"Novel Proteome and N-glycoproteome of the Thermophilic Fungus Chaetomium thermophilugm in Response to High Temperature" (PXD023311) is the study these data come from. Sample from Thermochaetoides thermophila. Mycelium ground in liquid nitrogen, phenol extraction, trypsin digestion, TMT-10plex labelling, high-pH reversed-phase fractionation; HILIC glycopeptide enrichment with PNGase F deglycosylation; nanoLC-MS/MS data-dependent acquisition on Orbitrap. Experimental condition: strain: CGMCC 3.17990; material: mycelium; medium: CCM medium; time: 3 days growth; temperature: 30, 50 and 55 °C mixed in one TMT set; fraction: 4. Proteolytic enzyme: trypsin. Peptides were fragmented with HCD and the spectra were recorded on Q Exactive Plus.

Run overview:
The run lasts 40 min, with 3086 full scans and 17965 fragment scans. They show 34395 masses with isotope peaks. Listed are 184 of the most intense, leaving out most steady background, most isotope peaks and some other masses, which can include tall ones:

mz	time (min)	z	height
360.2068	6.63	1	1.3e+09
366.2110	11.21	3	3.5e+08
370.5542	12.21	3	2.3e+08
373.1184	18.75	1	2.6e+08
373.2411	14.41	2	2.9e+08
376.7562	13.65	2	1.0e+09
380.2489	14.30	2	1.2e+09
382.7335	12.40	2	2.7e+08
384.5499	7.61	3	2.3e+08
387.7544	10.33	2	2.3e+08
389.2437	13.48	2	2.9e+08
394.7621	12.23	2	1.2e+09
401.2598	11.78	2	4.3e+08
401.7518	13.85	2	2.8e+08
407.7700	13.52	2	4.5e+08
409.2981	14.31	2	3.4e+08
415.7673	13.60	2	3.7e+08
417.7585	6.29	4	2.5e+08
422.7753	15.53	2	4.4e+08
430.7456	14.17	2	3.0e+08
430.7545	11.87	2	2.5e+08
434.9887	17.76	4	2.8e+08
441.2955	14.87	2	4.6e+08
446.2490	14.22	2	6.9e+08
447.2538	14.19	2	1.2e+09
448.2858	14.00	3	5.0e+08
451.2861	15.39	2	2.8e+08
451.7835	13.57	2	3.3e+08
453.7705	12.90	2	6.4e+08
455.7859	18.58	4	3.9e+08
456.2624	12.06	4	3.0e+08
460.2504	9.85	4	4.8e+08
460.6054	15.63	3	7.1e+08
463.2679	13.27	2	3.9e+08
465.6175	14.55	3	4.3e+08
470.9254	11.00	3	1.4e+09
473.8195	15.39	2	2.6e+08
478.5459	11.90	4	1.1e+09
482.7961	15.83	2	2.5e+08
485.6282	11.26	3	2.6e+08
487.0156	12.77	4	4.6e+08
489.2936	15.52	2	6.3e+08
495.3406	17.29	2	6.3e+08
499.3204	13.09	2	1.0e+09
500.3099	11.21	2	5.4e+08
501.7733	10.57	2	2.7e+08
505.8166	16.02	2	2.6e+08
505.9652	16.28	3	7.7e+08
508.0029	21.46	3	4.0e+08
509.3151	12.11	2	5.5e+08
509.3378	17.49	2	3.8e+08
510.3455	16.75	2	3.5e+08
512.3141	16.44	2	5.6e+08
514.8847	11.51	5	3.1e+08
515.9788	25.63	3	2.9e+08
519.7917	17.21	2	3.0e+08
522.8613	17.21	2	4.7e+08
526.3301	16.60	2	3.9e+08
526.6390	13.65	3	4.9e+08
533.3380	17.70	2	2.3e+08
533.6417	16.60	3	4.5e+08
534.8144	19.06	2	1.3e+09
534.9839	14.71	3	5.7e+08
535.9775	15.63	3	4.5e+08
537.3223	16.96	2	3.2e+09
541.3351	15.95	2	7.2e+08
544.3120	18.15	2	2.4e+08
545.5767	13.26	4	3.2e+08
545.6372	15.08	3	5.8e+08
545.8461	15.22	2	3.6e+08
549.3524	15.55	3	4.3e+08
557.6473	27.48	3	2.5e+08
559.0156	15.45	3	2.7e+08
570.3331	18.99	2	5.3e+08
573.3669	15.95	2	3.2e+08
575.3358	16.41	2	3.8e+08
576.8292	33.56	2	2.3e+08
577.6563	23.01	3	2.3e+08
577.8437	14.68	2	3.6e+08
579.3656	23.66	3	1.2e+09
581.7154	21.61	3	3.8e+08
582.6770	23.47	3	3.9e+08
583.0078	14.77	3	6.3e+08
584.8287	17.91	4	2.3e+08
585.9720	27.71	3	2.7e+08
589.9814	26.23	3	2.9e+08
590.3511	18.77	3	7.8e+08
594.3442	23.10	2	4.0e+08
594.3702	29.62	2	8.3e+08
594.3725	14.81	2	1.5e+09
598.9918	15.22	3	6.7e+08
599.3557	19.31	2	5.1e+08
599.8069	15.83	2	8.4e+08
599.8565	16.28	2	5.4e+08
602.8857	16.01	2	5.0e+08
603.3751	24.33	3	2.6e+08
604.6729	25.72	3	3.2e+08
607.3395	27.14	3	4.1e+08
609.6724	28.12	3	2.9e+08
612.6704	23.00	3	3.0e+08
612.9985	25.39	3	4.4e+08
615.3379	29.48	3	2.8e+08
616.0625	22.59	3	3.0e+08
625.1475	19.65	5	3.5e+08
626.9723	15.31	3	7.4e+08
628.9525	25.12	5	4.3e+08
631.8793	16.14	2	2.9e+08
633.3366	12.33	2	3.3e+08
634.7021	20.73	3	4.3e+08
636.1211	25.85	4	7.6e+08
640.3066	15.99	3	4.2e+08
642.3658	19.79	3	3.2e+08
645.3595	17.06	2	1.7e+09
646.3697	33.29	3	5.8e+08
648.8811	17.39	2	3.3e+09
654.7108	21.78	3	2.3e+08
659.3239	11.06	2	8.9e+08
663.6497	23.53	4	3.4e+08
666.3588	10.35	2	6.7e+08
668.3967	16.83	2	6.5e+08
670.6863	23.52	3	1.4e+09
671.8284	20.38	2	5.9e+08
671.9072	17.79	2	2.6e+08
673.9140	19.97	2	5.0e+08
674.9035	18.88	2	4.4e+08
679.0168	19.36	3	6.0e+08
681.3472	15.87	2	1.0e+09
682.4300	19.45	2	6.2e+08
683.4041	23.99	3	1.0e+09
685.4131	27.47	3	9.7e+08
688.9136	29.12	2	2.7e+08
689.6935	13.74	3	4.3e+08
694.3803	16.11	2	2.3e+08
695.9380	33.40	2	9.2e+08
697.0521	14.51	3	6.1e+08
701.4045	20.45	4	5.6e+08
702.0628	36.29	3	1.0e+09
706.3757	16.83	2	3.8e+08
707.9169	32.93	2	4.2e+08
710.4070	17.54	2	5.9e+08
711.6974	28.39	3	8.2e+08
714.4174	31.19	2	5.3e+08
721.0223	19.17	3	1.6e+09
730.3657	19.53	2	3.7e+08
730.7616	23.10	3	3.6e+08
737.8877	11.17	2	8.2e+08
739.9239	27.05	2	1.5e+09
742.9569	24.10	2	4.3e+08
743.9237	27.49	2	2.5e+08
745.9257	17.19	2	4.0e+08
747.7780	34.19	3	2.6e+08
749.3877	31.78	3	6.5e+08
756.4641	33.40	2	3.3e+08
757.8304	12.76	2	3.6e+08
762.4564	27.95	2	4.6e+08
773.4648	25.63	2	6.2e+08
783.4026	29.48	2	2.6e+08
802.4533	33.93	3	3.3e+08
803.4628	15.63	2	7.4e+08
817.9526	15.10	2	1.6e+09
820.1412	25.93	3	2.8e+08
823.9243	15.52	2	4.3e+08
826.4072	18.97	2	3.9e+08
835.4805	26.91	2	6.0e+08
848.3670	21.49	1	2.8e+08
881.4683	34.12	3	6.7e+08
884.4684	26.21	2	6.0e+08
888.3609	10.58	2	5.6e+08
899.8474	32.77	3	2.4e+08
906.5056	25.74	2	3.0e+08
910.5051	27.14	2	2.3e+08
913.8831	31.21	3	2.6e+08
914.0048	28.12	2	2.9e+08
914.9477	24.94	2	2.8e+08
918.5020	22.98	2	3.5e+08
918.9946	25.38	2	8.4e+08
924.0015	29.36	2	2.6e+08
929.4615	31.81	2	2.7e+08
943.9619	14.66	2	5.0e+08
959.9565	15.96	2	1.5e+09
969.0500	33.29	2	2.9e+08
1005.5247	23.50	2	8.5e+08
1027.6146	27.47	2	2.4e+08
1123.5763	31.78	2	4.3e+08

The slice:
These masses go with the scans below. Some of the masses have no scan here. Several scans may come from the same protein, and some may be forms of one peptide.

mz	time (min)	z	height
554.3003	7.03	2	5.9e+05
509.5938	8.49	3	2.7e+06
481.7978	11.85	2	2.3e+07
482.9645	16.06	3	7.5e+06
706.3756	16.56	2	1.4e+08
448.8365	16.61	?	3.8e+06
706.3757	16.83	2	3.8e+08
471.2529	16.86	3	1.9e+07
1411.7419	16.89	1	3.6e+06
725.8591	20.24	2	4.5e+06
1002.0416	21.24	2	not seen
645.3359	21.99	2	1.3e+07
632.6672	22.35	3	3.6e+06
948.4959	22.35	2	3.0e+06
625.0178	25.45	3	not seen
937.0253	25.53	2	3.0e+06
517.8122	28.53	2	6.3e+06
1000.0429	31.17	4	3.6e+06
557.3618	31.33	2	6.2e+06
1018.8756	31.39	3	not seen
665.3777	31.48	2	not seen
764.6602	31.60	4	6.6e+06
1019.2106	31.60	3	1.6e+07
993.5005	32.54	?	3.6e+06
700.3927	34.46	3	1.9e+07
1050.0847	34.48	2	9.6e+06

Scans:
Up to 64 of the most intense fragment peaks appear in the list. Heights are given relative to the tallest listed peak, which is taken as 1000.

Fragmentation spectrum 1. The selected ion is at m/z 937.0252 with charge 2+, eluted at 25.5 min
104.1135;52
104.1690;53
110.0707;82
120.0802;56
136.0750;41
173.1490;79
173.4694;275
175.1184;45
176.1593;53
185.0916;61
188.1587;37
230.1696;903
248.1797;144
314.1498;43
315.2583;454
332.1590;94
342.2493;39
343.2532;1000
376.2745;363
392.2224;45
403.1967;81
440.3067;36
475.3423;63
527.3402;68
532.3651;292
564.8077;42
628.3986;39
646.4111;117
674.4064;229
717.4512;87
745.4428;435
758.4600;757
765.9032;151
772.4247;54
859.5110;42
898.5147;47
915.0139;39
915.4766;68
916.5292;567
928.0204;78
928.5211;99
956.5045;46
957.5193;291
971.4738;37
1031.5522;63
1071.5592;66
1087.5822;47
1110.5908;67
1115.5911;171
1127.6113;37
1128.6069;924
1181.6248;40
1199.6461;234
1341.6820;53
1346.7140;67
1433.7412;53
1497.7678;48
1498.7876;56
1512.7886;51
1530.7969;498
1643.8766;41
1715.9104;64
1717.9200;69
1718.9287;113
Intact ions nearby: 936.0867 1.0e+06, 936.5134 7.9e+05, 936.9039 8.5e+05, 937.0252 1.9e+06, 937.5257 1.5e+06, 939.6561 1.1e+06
Putative IDs:
* (tmt)-LPSFAPDGTPEGVK(tmt), probability 99%
Source protein: NADP-dependent oxidoreductase domain-containing protein (CTHT_0067010, G0SGN7, Chaetomium thermophilum)
Annotation: 120.0802: immonium F, 185.0916: int. PS, 230.1696: cleaved tag, 314.1498: int. PSF-H2O, 315.2583: a1, 332.1590: int. PSF, 343.2532: b1, 376.2745: y1, 403.1967: int. PSFA, 440.3067: b2, 475.3423: y2, 527.3402: b3, 532.3651: y3, 564.8077: y9^2, 646.4111: a4, 674.4064: b4, 717.4512: a5, 745.4428: b5, 758.4600: y5, 765.9032: y13^2, 859.5110: y6, 898.5147: y7-H2O, 916.5292: y7, 928.0204: prec-H2O^2, 928.5211: prec-H2O^2 isotope, 957.5193: b7, 1031.5522: y8, 1110.5908: y9-H2O, 1115.5911: b9, 1128.6069: y9, 1181.6248: y10-H2O, 1199.6461: y10, 1341.6820: b11, 1346.7140: y11, 1433.7412: y12, 1497.7678: b13, 1512.7886: y13-H2O, 1530.7969: y13

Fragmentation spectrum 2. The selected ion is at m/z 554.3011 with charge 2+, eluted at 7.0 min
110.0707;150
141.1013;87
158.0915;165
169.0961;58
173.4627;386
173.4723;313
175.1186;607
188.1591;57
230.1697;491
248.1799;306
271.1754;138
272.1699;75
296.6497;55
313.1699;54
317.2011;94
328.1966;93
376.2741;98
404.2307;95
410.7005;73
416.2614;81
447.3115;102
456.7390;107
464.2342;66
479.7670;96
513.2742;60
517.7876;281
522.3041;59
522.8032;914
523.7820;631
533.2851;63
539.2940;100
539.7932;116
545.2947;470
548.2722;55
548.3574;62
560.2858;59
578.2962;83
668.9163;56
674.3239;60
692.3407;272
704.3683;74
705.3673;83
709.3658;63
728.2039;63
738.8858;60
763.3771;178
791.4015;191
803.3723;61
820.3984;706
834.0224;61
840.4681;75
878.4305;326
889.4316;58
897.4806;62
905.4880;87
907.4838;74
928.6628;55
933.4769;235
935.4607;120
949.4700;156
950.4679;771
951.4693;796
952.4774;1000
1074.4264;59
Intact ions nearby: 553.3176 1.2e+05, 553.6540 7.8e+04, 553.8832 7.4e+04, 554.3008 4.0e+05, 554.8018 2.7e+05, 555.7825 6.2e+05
Putative IDs:
* (tmt)-SSSSNAGLR, probability 95%
Source protein: LAA1-like C-terminal TPR repeats domain-containing protein (CTHT_0027080, G0S6W2, Chaetomium thermophilum)
Annotation: 158.0915: y1-NH3, 175.1186: y1, 230.1697: cleaved tag, 271.1754: y2-NH3, 317.2011: b1, 328.1966: y3-NH3, 404.2307: b2, 416.2614: y4, 513.2742: y5-NH3, 545.2947: prec-H2O^2, 560.2858: b4-H2O, 578.2962: b4, 674.3239: b5-H2O, 692.3407: b5, 704.3683: y7, 763.3771: b6, 791.4015: y8, 803.3723: b7-NH3, 820.3984: b7, 905.4880: a8, 933.4769: b8

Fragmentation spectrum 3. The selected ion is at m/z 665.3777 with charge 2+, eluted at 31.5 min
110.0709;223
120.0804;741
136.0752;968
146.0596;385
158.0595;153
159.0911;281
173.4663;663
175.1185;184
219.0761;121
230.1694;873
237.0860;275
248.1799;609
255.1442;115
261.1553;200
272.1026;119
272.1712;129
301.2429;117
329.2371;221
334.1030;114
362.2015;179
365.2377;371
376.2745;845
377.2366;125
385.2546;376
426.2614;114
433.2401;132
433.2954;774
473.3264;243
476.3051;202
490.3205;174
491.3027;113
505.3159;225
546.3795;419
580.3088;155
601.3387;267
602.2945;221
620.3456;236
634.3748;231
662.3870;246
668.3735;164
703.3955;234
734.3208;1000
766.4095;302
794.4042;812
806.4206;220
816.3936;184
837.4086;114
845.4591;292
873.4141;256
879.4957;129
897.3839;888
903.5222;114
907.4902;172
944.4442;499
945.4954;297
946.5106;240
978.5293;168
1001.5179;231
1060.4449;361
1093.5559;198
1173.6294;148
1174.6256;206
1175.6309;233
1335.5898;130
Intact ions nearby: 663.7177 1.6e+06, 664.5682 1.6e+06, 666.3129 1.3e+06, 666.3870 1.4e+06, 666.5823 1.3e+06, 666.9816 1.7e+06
Putative IDs:
* (tmt)-VFWPADLPR, probability 99%
Source protein: Putative N-acetylglucosaminyl-phosphatidylinositol protein (CTHT_0016390, G0S290, Chaetomium thermophilum)
Annotation: 120.0804: immonium F, 159.0911: immonium W, 175.1185: y1, 230.1694: cleaved tag, 255.1442: y2-NH3, 272.1712: y2, 301.2429: a1, 329.2371: b1, 385.2546: y3, 476.3051: b2, 662.3870: b3, 668.3735: y6, 945.4954: b6, 1001.5179: y8

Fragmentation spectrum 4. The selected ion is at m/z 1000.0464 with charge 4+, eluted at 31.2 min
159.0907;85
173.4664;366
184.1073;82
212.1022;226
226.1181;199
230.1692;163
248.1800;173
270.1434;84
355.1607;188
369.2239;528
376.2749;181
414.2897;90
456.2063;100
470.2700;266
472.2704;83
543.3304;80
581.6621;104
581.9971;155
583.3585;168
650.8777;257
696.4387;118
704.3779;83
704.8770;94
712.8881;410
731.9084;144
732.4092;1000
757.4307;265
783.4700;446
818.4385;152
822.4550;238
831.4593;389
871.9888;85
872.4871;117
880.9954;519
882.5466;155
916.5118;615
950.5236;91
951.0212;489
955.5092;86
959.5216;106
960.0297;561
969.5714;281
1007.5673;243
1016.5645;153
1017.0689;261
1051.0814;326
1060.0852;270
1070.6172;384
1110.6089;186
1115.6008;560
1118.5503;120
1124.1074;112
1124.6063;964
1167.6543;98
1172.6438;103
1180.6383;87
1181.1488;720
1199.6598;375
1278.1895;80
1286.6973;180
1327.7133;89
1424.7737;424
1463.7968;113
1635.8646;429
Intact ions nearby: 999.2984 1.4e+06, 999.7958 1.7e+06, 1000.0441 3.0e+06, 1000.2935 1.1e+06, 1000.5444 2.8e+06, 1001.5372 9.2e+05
Putative IDs:
* (tmt)-AIEVDGK(tmt)EYPTVASLSELPNPQETSVSIITPPR at M+1, probability 99%
Source protein: CoA-binding domain-containing protein (CTHT_0036710, G0S7L1, Chaetomium thermophilum)
Annotation: 184.1073: int. PN-CO, 212.1022: int. PN, 226.1181: int. PQ, 230.1692: cleaved tag, 355.1607: int. PQE, 369.2239: y3, 414.2897: b2, 456.2063: int. PQET, 470.2700: y4, 543.3304: b3, 583.3585: y5, 650.8777: b8^2, 696.4387: y6, 704.3779: y13-NH3^2, 704.8770: y13-NH3^2 isotope, 712.8881: y13^2, 732.4092: b9^2, 757.4307: b5, 783.4700: y7, 818.4385: y15^2, 822.4550: b11-H2O^2, 831.4593: b11^2, 871.9888: b12-H2O^2, 872.4871: b12-NH3^2, 880.9954: b12^2, 882.5466: y8, 916.5118: b13^2, 951.0212: b14-H2O^2, 960.0297: b14^2, 969.5714: y9, 1007.5673: b15-H2O^2, 1016.5645: b15^2, 1017.0689: b15^2 isotope, 1051.0814: b16-H2O^2, 1060.0852: b16^2, 1070.6172: y10, 1115.6008: b17-H2O^2, 1124.6063: b17^2, 1172.6438: b18-NH3^2, 1181.1488: b18^2, 1199.6598: y11, 1278.1895: b20-NH3^2, 1286.6973: b20^2, 1327.7133: y12, 1424.7737: y13, 1635.8646: y15

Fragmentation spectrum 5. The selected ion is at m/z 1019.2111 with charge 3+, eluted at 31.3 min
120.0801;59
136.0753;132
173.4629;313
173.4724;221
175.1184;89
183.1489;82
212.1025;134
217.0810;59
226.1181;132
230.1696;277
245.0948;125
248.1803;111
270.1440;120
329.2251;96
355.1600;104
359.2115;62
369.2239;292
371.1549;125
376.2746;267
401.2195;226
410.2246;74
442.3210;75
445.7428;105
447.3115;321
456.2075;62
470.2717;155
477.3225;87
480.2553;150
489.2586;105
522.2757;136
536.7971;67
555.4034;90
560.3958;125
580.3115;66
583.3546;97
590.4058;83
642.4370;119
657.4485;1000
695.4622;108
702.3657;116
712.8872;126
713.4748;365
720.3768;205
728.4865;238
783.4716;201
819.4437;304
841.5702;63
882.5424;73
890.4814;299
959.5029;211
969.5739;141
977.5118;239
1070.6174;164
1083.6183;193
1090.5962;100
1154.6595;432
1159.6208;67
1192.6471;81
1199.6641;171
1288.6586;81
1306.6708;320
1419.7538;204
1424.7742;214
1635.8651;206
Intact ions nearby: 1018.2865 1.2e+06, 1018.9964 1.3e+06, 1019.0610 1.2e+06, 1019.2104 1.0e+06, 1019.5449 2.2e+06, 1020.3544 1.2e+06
Putative IDs:
* (tmt)-EYPTVASLSELPNPQETSVSIITPPR at M+1, probability 99%
Source protein: CoA-binding domain-containing protein (CTHT_0036710, G0S7L1, Chaetomium thermophilum)
Annotation: 136.0753: immonium Y, 175.1184: y1, 212.1025: int. PN, 217.0810: int. SE, 226.1181: int. PQ, 230.1696: cleaved tag, 355.1600: int. PQE, 359.2115: b1, 369.2239: y3, 456.2075: int. PQET, 470.2717: y4, 522.2757: b2, 583.3546: y5, 702.3657: b4-H2O, 712.8872: y13^2, 720.3768: b4, 783.4716: y7, 819.4437: b5, 882.5424: y8, 890.4814: b6, 959.5029: b7-H2O, 969.5739: y9, 977.5118: b7, 1070.6174: y10, 1090.5962: b8, 1159.6208: b9-H2O, 1199.6641: y11, 1288.6586: b10-H2O, 1306.6708: b10, 1419.7538: b11, 1424.7742: y13, 1635.8651: y15

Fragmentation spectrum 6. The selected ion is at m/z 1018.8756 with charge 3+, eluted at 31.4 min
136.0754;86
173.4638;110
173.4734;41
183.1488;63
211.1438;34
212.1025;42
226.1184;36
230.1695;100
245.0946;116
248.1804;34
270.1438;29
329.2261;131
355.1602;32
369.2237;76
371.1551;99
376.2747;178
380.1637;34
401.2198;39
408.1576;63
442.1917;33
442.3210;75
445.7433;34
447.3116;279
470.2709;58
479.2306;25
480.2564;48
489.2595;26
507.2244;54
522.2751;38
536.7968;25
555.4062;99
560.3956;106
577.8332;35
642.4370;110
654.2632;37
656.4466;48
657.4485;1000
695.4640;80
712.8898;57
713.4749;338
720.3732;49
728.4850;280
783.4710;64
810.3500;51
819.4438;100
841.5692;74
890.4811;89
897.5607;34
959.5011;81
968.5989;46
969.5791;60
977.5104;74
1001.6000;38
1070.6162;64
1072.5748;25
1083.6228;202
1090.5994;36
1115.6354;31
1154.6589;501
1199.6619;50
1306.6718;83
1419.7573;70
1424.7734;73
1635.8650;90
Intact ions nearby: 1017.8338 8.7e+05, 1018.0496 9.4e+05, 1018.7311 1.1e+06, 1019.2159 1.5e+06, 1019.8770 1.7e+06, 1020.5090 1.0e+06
Putative IDs:
* (tmt)-EYPTVASLSELPNPQETSVSIITPPR, probability 99%
Source protein: CoA-binding domain-containing protein (CTHT_0036710, G0S7L1, Chaetomium thermophilum)
Annotation: 136.0754: immonium Y, 230.1695: cleaved tag, 355.1602: int. PQE, 369.2237: y3, 470.2709: y4, 522.2751: b2, 712.8898: y13^2, 720.3732: b4, 783.4710: y7, 819.4438: b5, 890.4811: b6, 959.5011: b7-H2O, 969.5791: y9, 977.5104: b7, 1070.6162: y10, 1090.5994: b8, 1199.6619: y11, 1306.6718: b10, 1419.7573: b11, 1424.7734: y13, 1635.8650: y15

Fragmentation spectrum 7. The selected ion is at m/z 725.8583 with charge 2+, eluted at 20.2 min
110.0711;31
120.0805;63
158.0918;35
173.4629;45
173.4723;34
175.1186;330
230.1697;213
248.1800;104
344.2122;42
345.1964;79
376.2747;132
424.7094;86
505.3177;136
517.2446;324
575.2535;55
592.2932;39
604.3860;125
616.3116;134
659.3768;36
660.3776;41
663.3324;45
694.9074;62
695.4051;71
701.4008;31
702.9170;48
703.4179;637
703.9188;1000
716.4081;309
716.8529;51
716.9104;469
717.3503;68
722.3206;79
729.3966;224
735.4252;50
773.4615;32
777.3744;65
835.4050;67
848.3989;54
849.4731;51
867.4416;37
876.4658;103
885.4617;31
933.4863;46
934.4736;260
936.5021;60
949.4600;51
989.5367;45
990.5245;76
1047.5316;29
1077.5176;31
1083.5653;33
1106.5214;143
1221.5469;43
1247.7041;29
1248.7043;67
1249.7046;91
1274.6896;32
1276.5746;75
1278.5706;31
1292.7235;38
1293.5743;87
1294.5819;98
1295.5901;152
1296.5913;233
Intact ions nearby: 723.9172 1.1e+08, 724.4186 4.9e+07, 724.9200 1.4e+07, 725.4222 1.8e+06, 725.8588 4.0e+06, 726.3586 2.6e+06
Putative IDs:
* (tmt)-DGDVLFGGGNDR, probability 99%
Source protein: PHD-type domain-containing protein (CTHT_0034950, G0S6H6, Chaetomium thermophilum)
Annotation: 120.0805: immonium F, 158.0918: y1-NH3, 175.1186: y1, 230.1697: cleaved tag, 345.1964: b1, 517.2446: b3, 575.2535: y6, 616.3116: b4, 701.4008: a5, 716.8529: prec-H2O^2, 717.3503: prec-NH3^2, 722.3206: y7, 729.3966: b5, 835.4050: y8, 876.4658: b6, 933.4863: b7, 934.4736: y9, 1047.5316: b9, 1106.5214: y11

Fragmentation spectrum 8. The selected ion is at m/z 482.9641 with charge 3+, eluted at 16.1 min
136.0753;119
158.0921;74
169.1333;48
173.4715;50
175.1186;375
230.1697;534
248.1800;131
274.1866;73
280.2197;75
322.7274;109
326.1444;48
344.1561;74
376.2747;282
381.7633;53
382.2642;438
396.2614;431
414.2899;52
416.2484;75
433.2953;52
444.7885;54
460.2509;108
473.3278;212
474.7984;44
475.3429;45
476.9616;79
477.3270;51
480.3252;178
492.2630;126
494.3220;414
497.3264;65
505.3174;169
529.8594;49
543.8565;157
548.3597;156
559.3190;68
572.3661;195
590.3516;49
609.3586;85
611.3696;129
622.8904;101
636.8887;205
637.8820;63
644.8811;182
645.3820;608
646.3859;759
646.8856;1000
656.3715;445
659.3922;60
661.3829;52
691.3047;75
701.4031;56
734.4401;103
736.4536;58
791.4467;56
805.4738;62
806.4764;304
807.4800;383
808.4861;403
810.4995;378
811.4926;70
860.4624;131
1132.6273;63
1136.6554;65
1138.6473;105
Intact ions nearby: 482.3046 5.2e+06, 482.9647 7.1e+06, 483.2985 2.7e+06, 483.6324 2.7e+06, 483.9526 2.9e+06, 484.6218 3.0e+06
Putative IDs:
* (tmt)-K(tmt)GFPVVGER, probability 99%
Source protein: NADP-dependent oxidoreductase domain-containing protein (CTHT_0067010, G0SGN7, Chaetomium thermophilum)
Annotation: 158.0921: y1-NH3, 175.1186: y1, 230.1697: cleaved tag, 322.7274: b2^2, 344.1561: y3-NH3, 396.2614: b3^2, 444.7885: b4^2, 460.2509: y4, 476.9616: prec-H2O^3, 494.3220: b5^2, 543.8565: b6^2, 559.3190: y5, 572.3661: b7^2, 636.8887: b8^2, 656.3715: y6, 860.4624: y8

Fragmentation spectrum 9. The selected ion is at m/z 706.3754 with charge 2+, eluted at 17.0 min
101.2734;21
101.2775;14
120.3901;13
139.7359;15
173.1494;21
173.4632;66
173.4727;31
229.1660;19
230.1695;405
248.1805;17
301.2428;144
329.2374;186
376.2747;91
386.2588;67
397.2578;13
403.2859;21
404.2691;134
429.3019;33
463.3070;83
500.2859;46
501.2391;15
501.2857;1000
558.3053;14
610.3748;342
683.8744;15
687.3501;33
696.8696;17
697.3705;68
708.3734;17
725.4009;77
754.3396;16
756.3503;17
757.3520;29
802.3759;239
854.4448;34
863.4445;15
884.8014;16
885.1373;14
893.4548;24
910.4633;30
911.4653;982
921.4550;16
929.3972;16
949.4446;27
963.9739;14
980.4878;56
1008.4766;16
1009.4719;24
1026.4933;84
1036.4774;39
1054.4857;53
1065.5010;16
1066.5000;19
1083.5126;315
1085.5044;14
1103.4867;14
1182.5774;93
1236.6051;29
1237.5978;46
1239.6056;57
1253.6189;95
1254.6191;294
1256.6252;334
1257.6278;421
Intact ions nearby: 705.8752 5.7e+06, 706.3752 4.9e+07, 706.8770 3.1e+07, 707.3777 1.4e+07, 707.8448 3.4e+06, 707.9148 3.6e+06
Putative IDs:
* (tmt)-VGN(deam)GEDFSK(tmt), probability 99%
Source protein: Putative fatty acid binding protein (CTHT_0038410, G0S8K5, Chaetomium thermophilum)
Annotation: 230.1695: cleaved tag, 301.2428: a1, 329.2374: b1, 376.2747: y1, 386.2588: b2, 463.3070: y2, 501.2857: b3, 558.3053: b4, 610.3748: y3, 687.3501: b5, 697.3705: prec-H2O^2, 708.3734: y4-NH3, 725.4009: y4, 802.3759: b6, 854.4448: y5, 893.4548: y6-H2O, 911.4653: y6, 921.4550: a7, 949.4446: b7, 1008.4766: y7-H2O, 1009.4719: y7-NH3, 1026.4933: y7, 1036.4774: b8, 1065.5010: y8-H2O, 1066.5000: y8-H2O isotope, 1083.5126: y8

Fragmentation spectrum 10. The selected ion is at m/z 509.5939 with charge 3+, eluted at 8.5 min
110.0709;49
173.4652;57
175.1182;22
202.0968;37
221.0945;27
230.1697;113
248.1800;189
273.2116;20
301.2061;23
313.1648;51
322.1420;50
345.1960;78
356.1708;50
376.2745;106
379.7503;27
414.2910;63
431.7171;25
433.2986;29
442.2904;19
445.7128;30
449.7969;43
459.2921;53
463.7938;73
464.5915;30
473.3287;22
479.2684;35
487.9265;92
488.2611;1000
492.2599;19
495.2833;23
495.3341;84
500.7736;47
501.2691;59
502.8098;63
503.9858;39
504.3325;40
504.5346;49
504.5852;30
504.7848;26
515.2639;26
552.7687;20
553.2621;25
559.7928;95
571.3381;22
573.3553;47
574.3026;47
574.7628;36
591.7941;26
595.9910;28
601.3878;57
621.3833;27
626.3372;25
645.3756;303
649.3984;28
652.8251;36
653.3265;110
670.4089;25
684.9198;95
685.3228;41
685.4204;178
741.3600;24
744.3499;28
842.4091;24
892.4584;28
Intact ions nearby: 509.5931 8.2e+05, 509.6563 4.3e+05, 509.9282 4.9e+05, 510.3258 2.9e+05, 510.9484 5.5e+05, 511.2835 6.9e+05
Putative IDs:
* (tmt)-DMREEGGM(ox)K(tmt), probability 85%
* (tmt)-DM(ox)REEGGMK(tmt), probability 5%
These differ only in where the modification sits.
Source protein: Glutamine synthetase (CTHT_0062540, G0SE59, Chaetomium thermophilum)
Annotation under the best match: 230.1697: cleaved tag, 345.1960: b1, 376.2745: y1, 445.7128: b5^2, 488.2611: prec-CH4SO^3, 559.7928: y8-CH4SO^2, 573.3553: y4-CH4SO, 591.7941: y8^2, 744.3499: b4-NH3

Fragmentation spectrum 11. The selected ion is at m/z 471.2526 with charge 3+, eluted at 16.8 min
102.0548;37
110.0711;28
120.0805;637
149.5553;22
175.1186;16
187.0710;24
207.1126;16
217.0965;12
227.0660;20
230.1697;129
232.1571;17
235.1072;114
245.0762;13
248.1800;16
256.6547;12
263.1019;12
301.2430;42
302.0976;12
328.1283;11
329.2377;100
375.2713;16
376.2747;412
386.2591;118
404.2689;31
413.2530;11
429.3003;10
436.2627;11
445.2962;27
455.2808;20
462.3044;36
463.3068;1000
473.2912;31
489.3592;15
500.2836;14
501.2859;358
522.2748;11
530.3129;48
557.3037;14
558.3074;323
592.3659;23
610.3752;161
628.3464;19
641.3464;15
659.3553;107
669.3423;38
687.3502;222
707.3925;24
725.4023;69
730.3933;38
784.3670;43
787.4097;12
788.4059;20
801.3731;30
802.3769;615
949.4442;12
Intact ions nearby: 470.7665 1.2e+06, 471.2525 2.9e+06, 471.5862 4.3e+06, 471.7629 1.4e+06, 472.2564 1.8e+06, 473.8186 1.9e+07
The same neutral mass as scan 9, in a different charge state and at about the same time. Recurring here: scan 9's b4, b5, b6, b7, y1, y2, y3 and y4.
Putative IDs:
* (tmt)-VGN(deam)GEDFSK(tmt), probability 99%
Source protein: Putative fatty acid binding protein (CTHT_0038410, G0S8K5, Chaetomium thermophilum)
Annotation: 102.0548: immonium E, 120.0805: immonium F, 187.0710: int. GE, 207.1126: int. FS-CO, 217.0965: int. FS-H2O, 227.0660: int. ED-H2O, 230.1697: cleaved tag, 232.1571: y2^2, 235.1072: int. FS, 245.0762: int. ED, 263.1019: int. DF, 301.2430: a1, 302.0976: int. N(deam)GE, 329.2377: b1, 376.2747: y1, 386.2591: b2, 445.2962: y2-H2O, 463.3068: y2, 473.2912: a3, 501.2859: b3, 530.3129: a4, 558.3074: b4, 592.3659: y3-H2O, 610.3752: y3, 659.3553: a5, 669.3423: b5-H2O, 687.3502: b5, 707.3925: y4-H2O, 725.4023: y4, 784.3670: b6-H2O, 802.3769: b6, 949.4442: b7

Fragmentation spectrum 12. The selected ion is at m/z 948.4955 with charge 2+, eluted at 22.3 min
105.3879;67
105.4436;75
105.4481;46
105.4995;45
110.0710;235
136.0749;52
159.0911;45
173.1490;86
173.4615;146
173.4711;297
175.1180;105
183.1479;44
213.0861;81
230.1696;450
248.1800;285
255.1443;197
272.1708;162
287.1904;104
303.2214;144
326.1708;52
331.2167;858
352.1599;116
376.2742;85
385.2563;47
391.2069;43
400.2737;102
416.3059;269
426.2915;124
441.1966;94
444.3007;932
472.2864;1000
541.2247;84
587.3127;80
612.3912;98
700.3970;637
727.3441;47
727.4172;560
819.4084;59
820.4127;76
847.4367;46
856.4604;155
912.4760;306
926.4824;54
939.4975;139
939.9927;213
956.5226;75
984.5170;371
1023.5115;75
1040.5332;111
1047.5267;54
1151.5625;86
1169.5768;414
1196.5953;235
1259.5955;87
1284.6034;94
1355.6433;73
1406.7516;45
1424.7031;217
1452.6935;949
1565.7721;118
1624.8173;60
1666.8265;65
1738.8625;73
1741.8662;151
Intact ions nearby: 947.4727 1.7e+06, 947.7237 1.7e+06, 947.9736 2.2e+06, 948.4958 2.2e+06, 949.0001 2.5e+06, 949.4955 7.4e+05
Putative IDs:
* (tmt)-TLPADEQPDLDSLPR, probability 99%
Source protein: Glucosamine 6-phosphate N-acetyltransferase (CTHT_0015360, G0S1Z1, Chaetomium thermophilum)
Annotation: 175.1180: y1, 213.0861: int. PD, 230.1696: cleaved tag, 255.1443: y2-NH3, 272.1708: y2, 303.2214: a1, 326.1708: int. PDL, 331.2167: b1, 385.2563: y3, 416.3059: a2, 426.2915: b2-H2O, 441.1966: int. PDLD, 444.3007: b2, 472.2864: y4, 541.2247: int. PADEQ, 587.3127: y5, 612.3912: b4, 700.3970: y6, 727.4172: b5, 856.4604: b6, 912.4760: y8, 939.4975: prec-H2O^2, 939.9927: prec-H2O^2 isotope, 956.5226: a7, 984.5170: b7, 1023.5115: y9-NH3, 1040.5332: y9, 1151.5625: y10-H2O, 1169.5768: y10, 1196.5953: b9, 1284.6034: y11, 1355.6433: y12, 1424.7031: b11, 1452.6935: y13, 1565.7721: y14, 1624.8173: b13

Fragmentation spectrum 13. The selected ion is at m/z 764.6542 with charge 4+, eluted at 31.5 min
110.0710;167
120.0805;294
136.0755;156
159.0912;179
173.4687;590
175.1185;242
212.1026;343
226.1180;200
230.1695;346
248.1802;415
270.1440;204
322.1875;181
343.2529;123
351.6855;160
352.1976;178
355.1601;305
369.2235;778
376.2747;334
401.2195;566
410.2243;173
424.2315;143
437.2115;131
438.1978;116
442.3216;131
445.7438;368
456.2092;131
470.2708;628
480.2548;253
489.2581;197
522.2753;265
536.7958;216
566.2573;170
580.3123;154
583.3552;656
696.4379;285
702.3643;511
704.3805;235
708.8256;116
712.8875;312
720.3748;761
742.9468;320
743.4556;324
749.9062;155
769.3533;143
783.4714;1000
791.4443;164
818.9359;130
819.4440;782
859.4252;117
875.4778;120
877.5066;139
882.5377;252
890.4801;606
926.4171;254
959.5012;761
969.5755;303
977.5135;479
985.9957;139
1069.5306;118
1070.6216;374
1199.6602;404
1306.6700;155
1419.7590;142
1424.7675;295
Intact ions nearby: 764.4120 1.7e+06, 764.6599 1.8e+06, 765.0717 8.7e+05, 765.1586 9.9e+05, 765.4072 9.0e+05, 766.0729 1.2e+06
Compared with scan 6, this peptide measures about 0.98 Da heavier. The peaks in common include that scan's y3, y4, y7, y9, y10, y11, y13 and y13^2.
Putative IDs:
* (tmt)-EYPTVASLSELPN(deam)PQETSVSIITPPR, probability 90%
Source protein: CoA-binding domain-containing protein (CTHT_0036710, G0S7L1, Chaetomium thermophilum)
Annotation: 136.0755: immonium Y, 175.1185: y1, 226.1180: int. PQ, 230.1695: cleaved tag, 352.1976: y3-NH3, 355.1601: int. PQE, 369.2235: y3, 438.1978: int. PN(deam)PQ, 456.2092: int. PQET, 470.2708: y4, 522.2753: b2, 583.3552: y5, 696.4379: y6, 702.3643: b4-H2O, 704.3805: y13-NH3^2, 712.8875: y13^2, 720.3748: b4, 783.4714: y7, 791.4443: a5, 818.9359: y15^2, 819.4440: b5, 875.4778: y16^2, 882.5377: y8, 890.4801: b6, 959.5012: b7-H2O, 969.5755: y9, 977.5135: b7, 1070.6216: y10, 1199.6602: y11, 1306.6700: b10, 1419.7590: b11, 1424.7675: y13

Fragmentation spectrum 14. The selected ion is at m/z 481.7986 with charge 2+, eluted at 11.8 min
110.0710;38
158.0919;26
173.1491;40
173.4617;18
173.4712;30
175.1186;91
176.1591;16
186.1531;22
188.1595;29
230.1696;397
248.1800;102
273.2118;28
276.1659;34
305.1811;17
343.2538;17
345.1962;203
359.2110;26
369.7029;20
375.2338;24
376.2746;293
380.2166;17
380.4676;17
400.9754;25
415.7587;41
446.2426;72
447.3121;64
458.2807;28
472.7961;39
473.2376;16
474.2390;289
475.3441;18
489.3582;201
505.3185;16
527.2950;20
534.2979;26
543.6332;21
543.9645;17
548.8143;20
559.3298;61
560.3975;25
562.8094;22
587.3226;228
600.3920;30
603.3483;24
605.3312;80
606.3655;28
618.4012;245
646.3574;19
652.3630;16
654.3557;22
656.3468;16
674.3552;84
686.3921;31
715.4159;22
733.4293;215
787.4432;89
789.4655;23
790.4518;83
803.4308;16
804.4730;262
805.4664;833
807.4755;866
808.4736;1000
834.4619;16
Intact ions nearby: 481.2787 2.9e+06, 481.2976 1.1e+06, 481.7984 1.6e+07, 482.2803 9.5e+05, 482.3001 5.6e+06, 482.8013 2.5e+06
Putative IDs: no peptide assigned

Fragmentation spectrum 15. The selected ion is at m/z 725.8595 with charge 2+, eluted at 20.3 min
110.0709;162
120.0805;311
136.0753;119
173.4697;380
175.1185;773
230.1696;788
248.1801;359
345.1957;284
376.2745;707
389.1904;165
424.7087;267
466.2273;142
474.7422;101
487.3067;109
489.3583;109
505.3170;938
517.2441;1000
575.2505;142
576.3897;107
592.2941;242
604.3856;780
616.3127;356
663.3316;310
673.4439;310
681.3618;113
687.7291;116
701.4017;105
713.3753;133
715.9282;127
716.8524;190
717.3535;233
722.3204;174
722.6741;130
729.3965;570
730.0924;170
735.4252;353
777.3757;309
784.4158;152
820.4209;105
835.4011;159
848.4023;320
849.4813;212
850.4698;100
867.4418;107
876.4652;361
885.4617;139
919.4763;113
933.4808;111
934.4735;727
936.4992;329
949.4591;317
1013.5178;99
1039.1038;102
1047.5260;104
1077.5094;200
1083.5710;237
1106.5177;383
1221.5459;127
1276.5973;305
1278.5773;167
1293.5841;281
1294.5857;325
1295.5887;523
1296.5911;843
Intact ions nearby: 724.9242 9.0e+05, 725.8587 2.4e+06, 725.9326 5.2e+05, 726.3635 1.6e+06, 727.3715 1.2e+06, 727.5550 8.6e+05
Same precursor as scan 7 and at about the same time. Shared peaks include that scan's b7, b9, y1, y6, y7, y8, y9 and y11.
Putative IDs:
* (tmt)-DGDVLFGGGNDR, probability 99%
Source protein: PHD-type domain-containing protein (CTHT_0034950, G0S6H6, Chaetomium thermophilum)
Annotation: 120.0805: immonium F, 175.1185: y1, 230.1696: cleaved tag, 345.1957: b1, 517.2441: b3, 575.2505: y6, 616.3127: b4, 701.4017: a5, 716.8524: prec-H2O^2, 717.3535: prec-H2O^2 isotope, 722.3204: y7, 729.3965: b5, 835.4011: y8, 876.4652: b6, 933.4808: b7, 934.4735: y9, 1047.5260: b9, 1106.5177: y11, 1276.5973: b11

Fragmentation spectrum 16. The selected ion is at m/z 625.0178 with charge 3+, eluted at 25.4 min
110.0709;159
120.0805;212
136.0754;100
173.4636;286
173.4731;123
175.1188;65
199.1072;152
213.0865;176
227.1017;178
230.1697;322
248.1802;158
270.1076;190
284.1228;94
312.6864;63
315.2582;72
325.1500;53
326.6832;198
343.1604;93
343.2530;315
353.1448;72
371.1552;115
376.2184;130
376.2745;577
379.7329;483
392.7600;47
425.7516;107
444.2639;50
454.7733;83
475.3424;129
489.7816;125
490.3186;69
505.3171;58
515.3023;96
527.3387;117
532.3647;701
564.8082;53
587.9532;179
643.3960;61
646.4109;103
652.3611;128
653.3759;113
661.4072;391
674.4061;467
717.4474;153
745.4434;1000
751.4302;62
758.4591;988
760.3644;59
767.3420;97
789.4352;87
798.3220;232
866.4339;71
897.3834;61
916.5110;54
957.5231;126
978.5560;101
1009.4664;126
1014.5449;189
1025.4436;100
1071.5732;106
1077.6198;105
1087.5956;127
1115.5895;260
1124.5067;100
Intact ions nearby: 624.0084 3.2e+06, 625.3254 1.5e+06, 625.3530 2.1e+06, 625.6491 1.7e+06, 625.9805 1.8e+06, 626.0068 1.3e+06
Same neutral mass as scan 1, at another charge and at about the same time. Recurring here: that scan's b5, b7, b9, y1, y2, y3, y5 and y9^2.
Putative IDs:
* (tmt)-LPSFAPDGTPEGVK(tmt), probability 99%
Source protein: NADP-dependent oxidoreductase domain-containing protein (CTHT_0067010, G0SGN7, Chaetomium thermophilum)
Annotation: 120.0805: immonium F, 199.1072: int. TP, 213.0865: int. PD, 227.1017: int. PE, 230.1697: cleaved tag, 270.1076: int. PDG, 284.1228: int. APD, 315.2582: a1, 343.2530: b1, 371.1552: int. PDGT, 376.2745: y1, 379.7329: y5^2, 475.3424: y2, 527.3387: b3, 532.3647: y3, 564.8082: y9^2, 643.3960: y4-H2O, 646.4109: a4, 661.4072: y4, 674.4061: b4, 717.4474: a5, 745.4434: b5, 758.4591: y5, 957.5231: b7, 1014.5449: b8, 1087.5956: a9, 1115.5895: b9

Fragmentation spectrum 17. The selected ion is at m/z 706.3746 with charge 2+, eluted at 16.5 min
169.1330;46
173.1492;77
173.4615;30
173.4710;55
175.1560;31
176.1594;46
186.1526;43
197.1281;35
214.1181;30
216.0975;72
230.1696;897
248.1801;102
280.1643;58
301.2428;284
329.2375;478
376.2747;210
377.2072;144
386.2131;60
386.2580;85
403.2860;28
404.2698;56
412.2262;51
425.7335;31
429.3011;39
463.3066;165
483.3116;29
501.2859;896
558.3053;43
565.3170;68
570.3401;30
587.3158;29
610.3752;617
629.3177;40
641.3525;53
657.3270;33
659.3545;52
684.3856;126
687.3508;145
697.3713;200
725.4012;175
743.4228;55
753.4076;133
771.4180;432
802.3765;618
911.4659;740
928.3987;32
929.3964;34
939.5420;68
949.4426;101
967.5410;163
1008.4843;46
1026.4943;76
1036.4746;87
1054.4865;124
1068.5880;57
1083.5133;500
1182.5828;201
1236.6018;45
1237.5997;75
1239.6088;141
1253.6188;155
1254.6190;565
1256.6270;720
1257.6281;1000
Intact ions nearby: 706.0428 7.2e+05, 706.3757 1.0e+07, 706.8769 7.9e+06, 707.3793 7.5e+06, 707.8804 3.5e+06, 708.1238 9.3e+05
The same neutral mass as scan 11, in a different charge state and at about the same time. Recurring here: that scan's b4, b5, b6, b7, y1, y2, y3 and y4.
Putative IDs:
* (tmt)-VGN(deam)GEDFSK(tmt), probability 99%
Source protein: Putative fatty acid binding protein (CTHT_0038410, G0S8K5, Chaetomium thermophilum)
Annotation: 230.1696: cleaved tag, 301.2428: a1, 329.2375: b1, 376.2747: y1, 386.2580: b2, 463.3066: y2, 501.2859: b3, 558.3053: b4, 610.3752: y3, 659.3545: a5, 687.3508: b5, 697.3713: prec-H2O^2, 725.4012: y4, 802.3765: b6, 911.4659: y6, 949.4426: b7, 1008.4843: y7-H2O, 1026.4943: y7, 1036.4746: b8, 1083.5133: y8

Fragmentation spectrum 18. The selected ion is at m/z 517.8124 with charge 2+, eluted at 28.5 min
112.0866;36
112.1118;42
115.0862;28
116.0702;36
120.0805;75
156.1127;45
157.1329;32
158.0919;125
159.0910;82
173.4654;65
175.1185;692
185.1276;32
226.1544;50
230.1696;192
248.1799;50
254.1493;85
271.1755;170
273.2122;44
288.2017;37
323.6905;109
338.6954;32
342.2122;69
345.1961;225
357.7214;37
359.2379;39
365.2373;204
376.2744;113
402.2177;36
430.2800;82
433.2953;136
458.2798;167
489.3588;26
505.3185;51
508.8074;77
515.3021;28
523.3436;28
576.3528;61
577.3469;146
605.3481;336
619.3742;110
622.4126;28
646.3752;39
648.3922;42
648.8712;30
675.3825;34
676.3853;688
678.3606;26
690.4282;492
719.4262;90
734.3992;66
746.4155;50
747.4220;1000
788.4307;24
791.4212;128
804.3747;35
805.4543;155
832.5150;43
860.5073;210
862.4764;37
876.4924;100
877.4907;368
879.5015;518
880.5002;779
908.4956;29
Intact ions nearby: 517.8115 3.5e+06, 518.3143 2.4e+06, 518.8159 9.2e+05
Putative IDs:
* (tmt)-DLFAALR, probability 99%
Source protein: VASt domain-containing protein (CTHT_0038360, G0S8K0, Chaetomium thermophilum)
Annotation: 112.0866: immonium R-NH3, 120.0805: immonium F, 157.1329: int. AL-CO, 158.0919: y1-NH3, 175.1185: y1, 185.1276: int. AL, 230.1696: cleaved tag, 271.1755: y2-NH3, 288.2017: y2, 342.2122: y3-NH3, 345.1961: b1, 359.2379: y3, 430.2800: y4, 458.2798: b2, 508.8074: prec-H2O^2, 577.3469: y5, 605.3481: b3, 648.3922: a4, 676.3853: b4, 690.4282: y6, 719.4262: a5, 747.4220: b5, 832.5150: a6, 860.5073: b6

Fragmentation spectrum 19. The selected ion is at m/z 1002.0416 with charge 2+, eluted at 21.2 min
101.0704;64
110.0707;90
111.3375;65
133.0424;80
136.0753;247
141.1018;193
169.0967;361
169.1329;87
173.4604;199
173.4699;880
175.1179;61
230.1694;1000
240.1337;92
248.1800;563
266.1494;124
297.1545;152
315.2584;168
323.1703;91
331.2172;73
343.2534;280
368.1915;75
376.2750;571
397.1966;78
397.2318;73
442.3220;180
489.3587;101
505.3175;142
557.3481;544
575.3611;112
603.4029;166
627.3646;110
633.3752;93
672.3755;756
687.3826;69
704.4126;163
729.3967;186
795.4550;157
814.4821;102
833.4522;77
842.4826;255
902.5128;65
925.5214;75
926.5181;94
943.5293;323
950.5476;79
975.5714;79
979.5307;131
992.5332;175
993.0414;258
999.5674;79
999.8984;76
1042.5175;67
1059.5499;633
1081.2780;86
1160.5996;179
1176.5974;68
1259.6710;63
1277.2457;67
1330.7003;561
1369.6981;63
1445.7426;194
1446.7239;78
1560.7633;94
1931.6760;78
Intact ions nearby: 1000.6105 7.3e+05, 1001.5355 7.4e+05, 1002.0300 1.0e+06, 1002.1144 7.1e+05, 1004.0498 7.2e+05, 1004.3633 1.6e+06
Putative IDs:
* (tmt)-LVDDGLTPEEAQEK(tmt) at M+1, probability 99%
Source protein: Putative fatty acid binding protein (CTHT_0038410, G0S8K5, Chaetomium thermophilum)
Annotation: 101.0704: immonium Q, 230.1694: cleaved tag, 315.2584: a1, 343.2534: b1, 376.2750: y1, 442.3220: b2, 505.3175: y2, 557.3481: b3, 633.3752: y3, 672.3755: b4, 687.3826: y4-NH3, 704.4126: y4, 729.3967: b5, 814.4821: a6, 833.4522: y5, 842.4826: b6, 925.5214: b7-H2O, 926.5181: b7-H2O isotope, 943.5293: b7, 992.5332: prec-H2O^2, 993.0414: prec-H2O^2 isotope, 1042.5175: y7-NH3, 1059.5499: y7, 1160.5996: y8, 1330.7003: y10, 1369.6981: b11, 1560.7633: y12

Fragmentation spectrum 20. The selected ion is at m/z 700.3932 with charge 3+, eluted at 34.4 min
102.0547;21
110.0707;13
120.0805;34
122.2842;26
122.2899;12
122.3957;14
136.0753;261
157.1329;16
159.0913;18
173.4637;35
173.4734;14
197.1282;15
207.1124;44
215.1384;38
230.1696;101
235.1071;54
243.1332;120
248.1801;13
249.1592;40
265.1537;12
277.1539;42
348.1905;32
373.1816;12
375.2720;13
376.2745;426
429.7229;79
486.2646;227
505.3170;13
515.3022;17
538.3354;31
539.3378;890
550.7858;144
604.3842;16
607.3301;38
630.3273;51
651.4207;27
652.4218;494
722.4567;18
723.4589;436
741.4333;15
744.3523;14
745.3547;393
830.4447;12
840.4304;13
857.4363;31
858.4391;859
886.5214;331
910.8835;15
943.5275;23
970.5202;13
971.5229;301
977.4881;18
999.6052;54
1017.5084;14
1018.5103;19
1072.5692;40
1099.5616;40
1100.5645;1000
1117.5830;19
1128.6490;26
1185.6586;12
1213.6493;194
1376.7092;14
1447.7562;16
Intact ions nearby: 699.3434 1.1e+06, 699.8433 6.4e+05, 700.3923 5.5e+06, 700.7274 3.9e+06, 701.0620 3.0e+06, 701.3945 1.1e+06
Putative IDs:
* (tmt)-PSTDDLLEIYALYK(tmt), probability 99%
Source protein: Putative fatty acid binding protein (CTHT_0038410, G0S8K5, Chaetomium thermophilum)
Annotation: 102.0547: immonium E, 136.0753: immonium Y, 207.1124: int. YA-CO, 215.1384: int. LE-CO, 230.1696: cleaved tag, 235.1071: int. YA, 243.1332: int. LE, 249.1592: int. IY-CO, 277.1539: int. IY, 348.1905: int. IYA, 376.2745: y1, 515.3022: b3, 539.3378: y2, 630.3273: b4, 652.4218: y3, 723.4589: y4, 745.3547: b5, 830.4447: a6, 840.4304: b6-H2O, 858.4391: b6, 886.5214: y5, 943.5275: a7, 971.5229: b7, 999.6052: y6, 1072.5692: a8, 1100.5645: b8, 1128.6490: y7, 1185.6586: a9, 1213.6493: b9, 1376.7092: b10, 1447.7562: b11

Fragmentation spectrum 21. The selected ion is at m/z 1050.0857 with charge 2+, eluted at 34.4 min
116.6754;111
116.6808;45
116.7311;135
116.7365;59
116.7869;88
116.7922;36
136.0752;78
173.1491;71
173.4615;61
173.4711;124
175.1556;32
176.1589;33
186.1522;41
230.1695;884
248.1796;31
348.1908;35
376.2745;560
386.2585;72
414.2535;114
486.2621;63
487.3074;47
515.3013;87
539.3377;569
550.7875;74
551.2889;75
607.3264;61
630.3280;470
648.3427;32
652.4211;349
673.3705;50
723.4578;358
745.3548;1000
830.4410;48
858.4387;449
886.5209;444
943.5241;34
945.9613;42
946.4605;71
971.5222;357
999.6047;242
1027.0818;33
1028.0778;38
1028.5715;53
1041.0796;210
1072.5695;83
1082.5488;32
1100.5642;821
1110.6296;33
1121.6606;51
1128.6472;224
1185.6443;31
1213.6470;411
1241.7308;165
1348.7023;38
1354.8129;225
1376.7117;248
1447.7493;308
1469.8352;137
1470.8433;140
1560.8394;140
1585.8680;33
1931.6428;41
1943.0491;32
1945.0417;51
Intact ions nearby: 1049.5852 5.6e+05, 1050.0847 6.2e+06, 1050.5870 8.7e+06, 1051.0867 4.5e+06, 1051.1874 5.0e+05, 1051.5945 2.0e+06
Same neutral mass as scan 20, in a different charge state and at about the same time. Shared peaks include scan 20's b11, y1, y2, y3, y4, y5, y6 and y7.
Putative IDs:
* (tmt)-PSTDDLLEIYALYK(tmt), probability 99%
Source protein: Putative fatty acid binding protein (CTHT_0038410, G0S8K5, Chaetomium thermophilum)
Annotation: 136.0752: immonium Y, 230.1695: cleaved tag, 348.1908: int. IYA, 376.2745: y1, 386.2585: a2, 414.2535: b2, 487.3074: a3, 515.3013: b3, 539.3377: y2, 630.3280: b4, 652.4211: y3, 723.4578: y4, 745.3548: b5, 830.4410: a6, 858.4387: b6, 886.5209: y5, 943.5241: a7, 971.5222: b7, 999.6047: y6, 1041.0796: prec-H2O^2, 1072.5695: a8, 1082.5488: b8-H2O, 1100.5642: b8, 1110.6296: y7-H2O, 1128.6472: y7, 1213.6470: b9, 1241.7308: y8, 1354.8129: y9, 1376.7117: b10, 1447.7493: b11, 1469.8352: y10, 1470.8433: y10 isotope, 1560.8394: b12

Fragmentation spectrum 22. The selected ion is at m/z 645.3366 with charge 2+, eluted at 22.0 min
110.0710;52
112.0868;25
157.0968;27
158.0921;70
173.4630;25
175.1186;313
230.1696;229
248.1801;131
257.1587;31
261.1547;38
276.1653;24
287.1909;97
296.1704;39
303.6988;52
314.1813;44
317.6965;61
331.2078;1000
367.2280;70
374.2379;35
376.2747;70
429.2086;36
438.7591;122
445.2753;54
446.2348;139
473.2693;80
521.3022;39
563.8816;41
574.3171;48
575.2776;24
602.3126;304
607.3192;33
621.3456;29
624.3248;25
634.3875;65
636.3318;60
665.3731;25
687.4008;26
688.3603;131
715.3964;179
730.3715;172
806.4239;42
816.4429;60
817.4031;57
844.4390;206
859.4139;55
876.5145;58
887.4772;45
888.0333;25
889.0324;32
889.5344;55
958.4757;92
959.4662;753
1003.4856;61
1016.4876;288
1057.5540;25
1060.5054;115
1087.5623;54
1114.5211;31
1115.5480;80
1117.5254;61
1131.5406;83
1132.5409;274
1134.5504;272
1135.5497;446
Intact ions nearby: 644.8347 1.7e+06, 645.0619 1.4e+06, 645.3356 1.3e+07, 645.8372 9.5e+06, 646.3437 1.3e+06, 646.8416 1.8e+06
Putative IDs:
* (tmt)-GWELEDGVR, probability 99%
Source protein: Endodeoxyribonuclease-like protein (CTHT_0030030, G0S8I7, Chaetomium thermophilum)
Annotation: 112.0868: immonium R-NH3, 157.0968: int. GV, 158.0921: y1-NH3, 175.1186: y1, 230.1696: cleaved tag, 257.1587: y2-NH3, 287.1909: b1, 314.1813: y3-NH3, 331.2078: y3, 429.2086: y4-NH3, 445.2753: a2, 446.2348: y4, 473.2693: b2, 574.3171: a3, 575.2776: y5, 602.3126: b3, 636.3318: prec-H2O^2, 687.4008: a4, 688.3603: y6, 715.3964: b4, 816.4429: a5, 817.4031: y7, 844.4390: b5, 959.4662: b6, 1003.4856: y8, 1016.4876: b7, 1087.5623: a8, 1115.5480: b8
Probably co-isolated: (tmt)-HPGILEVVEPVEETR [z=3] - 276.1653: y2, 521.3022: b3, 634.3875: b4, 730.3715: y6, 859.4139: y7, 876.5145: b6, 958.4757: y8, 1057.5540: y9

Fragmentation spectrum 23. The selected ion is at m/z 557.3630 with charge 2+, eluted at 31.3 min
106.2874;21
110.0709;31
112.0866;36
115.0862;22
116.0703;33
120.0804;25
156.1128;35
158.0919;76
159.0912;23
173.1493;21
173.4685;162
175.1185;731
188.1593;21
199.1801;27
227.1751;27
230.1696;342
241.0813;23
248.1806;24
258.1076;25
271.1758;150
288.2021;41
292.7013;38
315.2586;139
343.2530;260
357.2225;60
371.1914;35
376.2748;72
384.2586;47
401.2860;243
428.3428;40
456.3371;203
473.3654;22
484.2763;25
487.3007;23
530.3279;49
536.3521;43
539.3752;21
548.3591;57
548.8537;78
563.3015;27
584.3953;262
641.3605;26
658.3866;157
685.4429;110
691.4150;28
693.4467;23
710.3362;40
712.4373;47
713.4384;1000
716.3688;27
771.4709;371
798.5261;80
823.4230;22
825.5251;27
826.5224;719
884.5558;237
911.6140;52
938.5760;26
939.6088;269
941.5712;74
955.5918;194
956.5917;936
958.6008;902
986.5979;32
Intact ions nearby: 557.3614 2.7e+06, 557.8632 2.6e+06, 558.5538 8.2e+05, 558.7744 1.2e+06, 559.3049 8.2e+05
Putative IDs:
* (tmt)-LIQELLR, probability 99%
Source protein: LAA1-like C-terminal TPR repeats domain-containing protein (CTHT_0027080, G0S6W2, Chaetomium thermophilum)
Annotation: 112.0866: immonium R-NH3, 158.0919: y1-NH3, 175.1185: y1, 199.1801: int. LL-CO, 227.1751: int. LL, 230.1696: cleaved tag, 258.1076: int. QE, 271.1758: y2-NH3, 288.2021: y2, 315.2586: a1, 343.2530: b1, 371.1914: int. IQE, 384.2586: y3-NH3, 401.2860: y3, 428.3428: a2, 456.3371: b2, 484.2763: int. IQEL, 530.3279: y4, 548.3591: prec-H2O^2, 548.8537: prec-NH3^2, 584.3953: b3, 641.3605: y5-NH3, 658.3866: y5, 685.4429: a4, 713.4384: b4, 771.4709: y6, 798.5261: a5, 826.5224: b5, 911.6140: a6, 939.6088: b6

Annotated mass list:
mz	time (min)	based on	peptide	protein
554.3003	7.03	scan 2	(tmt)-SSSSNAGLR	LAA1-like C-terminal TPR repeats domain-containing protein (G0S6W2)
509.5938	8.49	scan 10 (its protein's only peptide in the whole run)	(tmt)-DMREEGGM(ox)K(tmt) (site uncertain)	Glutamine synthetase (G0SE59) (rests on one peptide)
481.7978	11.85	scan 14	not assigned	-
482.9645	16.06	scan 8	(tmt)-K(tmt)GFPVVGER	NADP-dependent oxidoreductase domain-containing protein (G0SGN7)
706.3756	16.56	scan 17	(tmt)-VGN(deam)GEDFSK(tmt)	Putative fatty acid binding protein (G0S8K5)
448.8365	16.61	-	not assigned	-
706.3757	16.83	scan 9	(tmt)-VGN(deam)GEDFSK(tmt)	Putative fatty acid binding protein (G0S8K5)
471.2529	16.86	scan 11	(tmt)-VGN(deam)GEDFSK(tmt)	Putative fatty acid binding protein (G0S8K5)
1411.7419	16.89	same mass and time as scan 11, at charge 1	(tmt)-VGN(deam)GEDFSK(tmt)	Putative fatty acid binding protein (G0S8K5)
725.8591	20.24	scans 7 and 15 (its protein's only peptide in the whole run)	(tmt)-DGDVLFGGGNDR	PHD-type domain-containing protein (G0S6H6) (rests on one peptide)
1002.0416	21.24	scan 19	(tmt)-LVDDGLTPEEAQEK(tmt) at M+1	Putative fatty acid binding protein (G0S8K5)
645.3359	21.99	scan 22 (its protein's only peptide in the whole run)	(tmt)-GWELEDGVR	Endodeoxyribonuclease-like protein (G0S8I7) (rests on one peptide)
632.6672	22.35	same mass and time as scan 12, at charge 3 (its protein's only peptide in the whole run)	(tmt)-TLPADEQPDLDSLPR	Glucosamine 6-phosphate N-acetyltransferase (G0S1Z1) (rests on one peptide)
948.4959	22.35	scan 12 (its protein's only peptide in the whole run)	(tmt)-TLPADEQPDLDSLPR	Glucosamine 6-phosphate N-acetyltransferase (G0S1Z1) (rests on one peptide)
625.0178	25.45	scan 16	(tmt)-LPSFAPDGTPEGVK(tmt)	NADP-dependent oxidoreductase domain-containing protein (G0SGN7)
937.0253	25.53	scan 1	(tmt)-LPSFAPDGTPEGVK(tmt)	NADP-dependent oxidoreductase domain-containing protein (G0SGN7)
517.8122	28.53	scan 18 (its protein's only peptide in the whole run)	(tmt)-DLFAALR	VASt domain-containing protein (G0S8K0) (rests on one peptide)
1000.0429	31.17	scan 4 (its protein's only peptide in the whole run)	(tmt)-AIEVDGK(tmt)EYPTVASLSELPNPQETSVSIITPPR at M+1	CoA-binding domain-containing protein (G0S7L1) (rests on one peptide)
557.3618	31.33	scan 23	(tmt)-LIQELLR	LAA1-like C-terminal TPR repeats domain-containing protein (G0S6W2)
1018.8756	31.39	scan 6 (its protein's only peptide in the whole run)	(tmt)-EYPTVASLSELPNPQETSVSIITPPR	CoA-binding domain-containing protein (G0S7L1) (rests on one peptide)
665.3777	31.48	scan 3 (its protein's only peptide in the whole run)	(tmt)-VFWPADLPR	Putative N-acetylglucosaminyl-phosphatidylinositol protein (G0S290) (rests on one peptide)
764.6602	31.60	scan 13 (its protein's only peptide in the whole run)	(tmt)-EYPTVASLSELPN(deam)PQETSVSIITPPR	CoA-binding domain-containing protein (G0S7L1) (rests on one peptide)
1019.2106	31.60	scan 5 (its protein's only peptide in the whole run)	(tmt)-EYPTVASLSELPNPQETSVSIITPPR at M+1	CoA-binding domain-containing protein (G0S7L1) (rests on one peptide)
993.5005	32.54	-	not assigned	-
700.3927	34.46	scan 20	(tmt)-PSTDDLLEIYALYK(tmt)	Putative fatty acid binding protein (G0S8K5)
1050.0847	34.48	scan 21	(tmt)-PSTDDLLEIYALYK(tmt)	Putative fatty acid binding protein (G0S8K5)

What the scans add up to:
- Scans 1, 8 and 16: 2 peptides of NADP-dependent oxidoreductase domain-containing protein (CTHT_0067010, G0SGN7, Chaetomium thermophilum). These scans cover residues 88-101 and 312-320 of its 333 residues.
- Scans 2 and 23: 2 peptides of LAA1-like C-terminal TPR repeats domain-containing protein (CTHT_0027080, G0S6W2, Chaetomium thermophilum). These scans cover residues 177-185 and 950-956 of its 2077 residues.
- Scans 4, 5, 6 and 13: 2 peptides of CoA-binding domain-containing protein (CTHT_0036710, G0S7L1, Chaetomium thermophilum). These scans cover residues 36-68 of its 135 residues.
- Scans 9, 11, 17, 19, 20 and 21: 3 peptides of Putative fatty acid binding protein (CTHT_0038410, G0S8K5, Chaetomium thermophilum). These scans cover residues 22-44 and 65-78 of its 104 residues.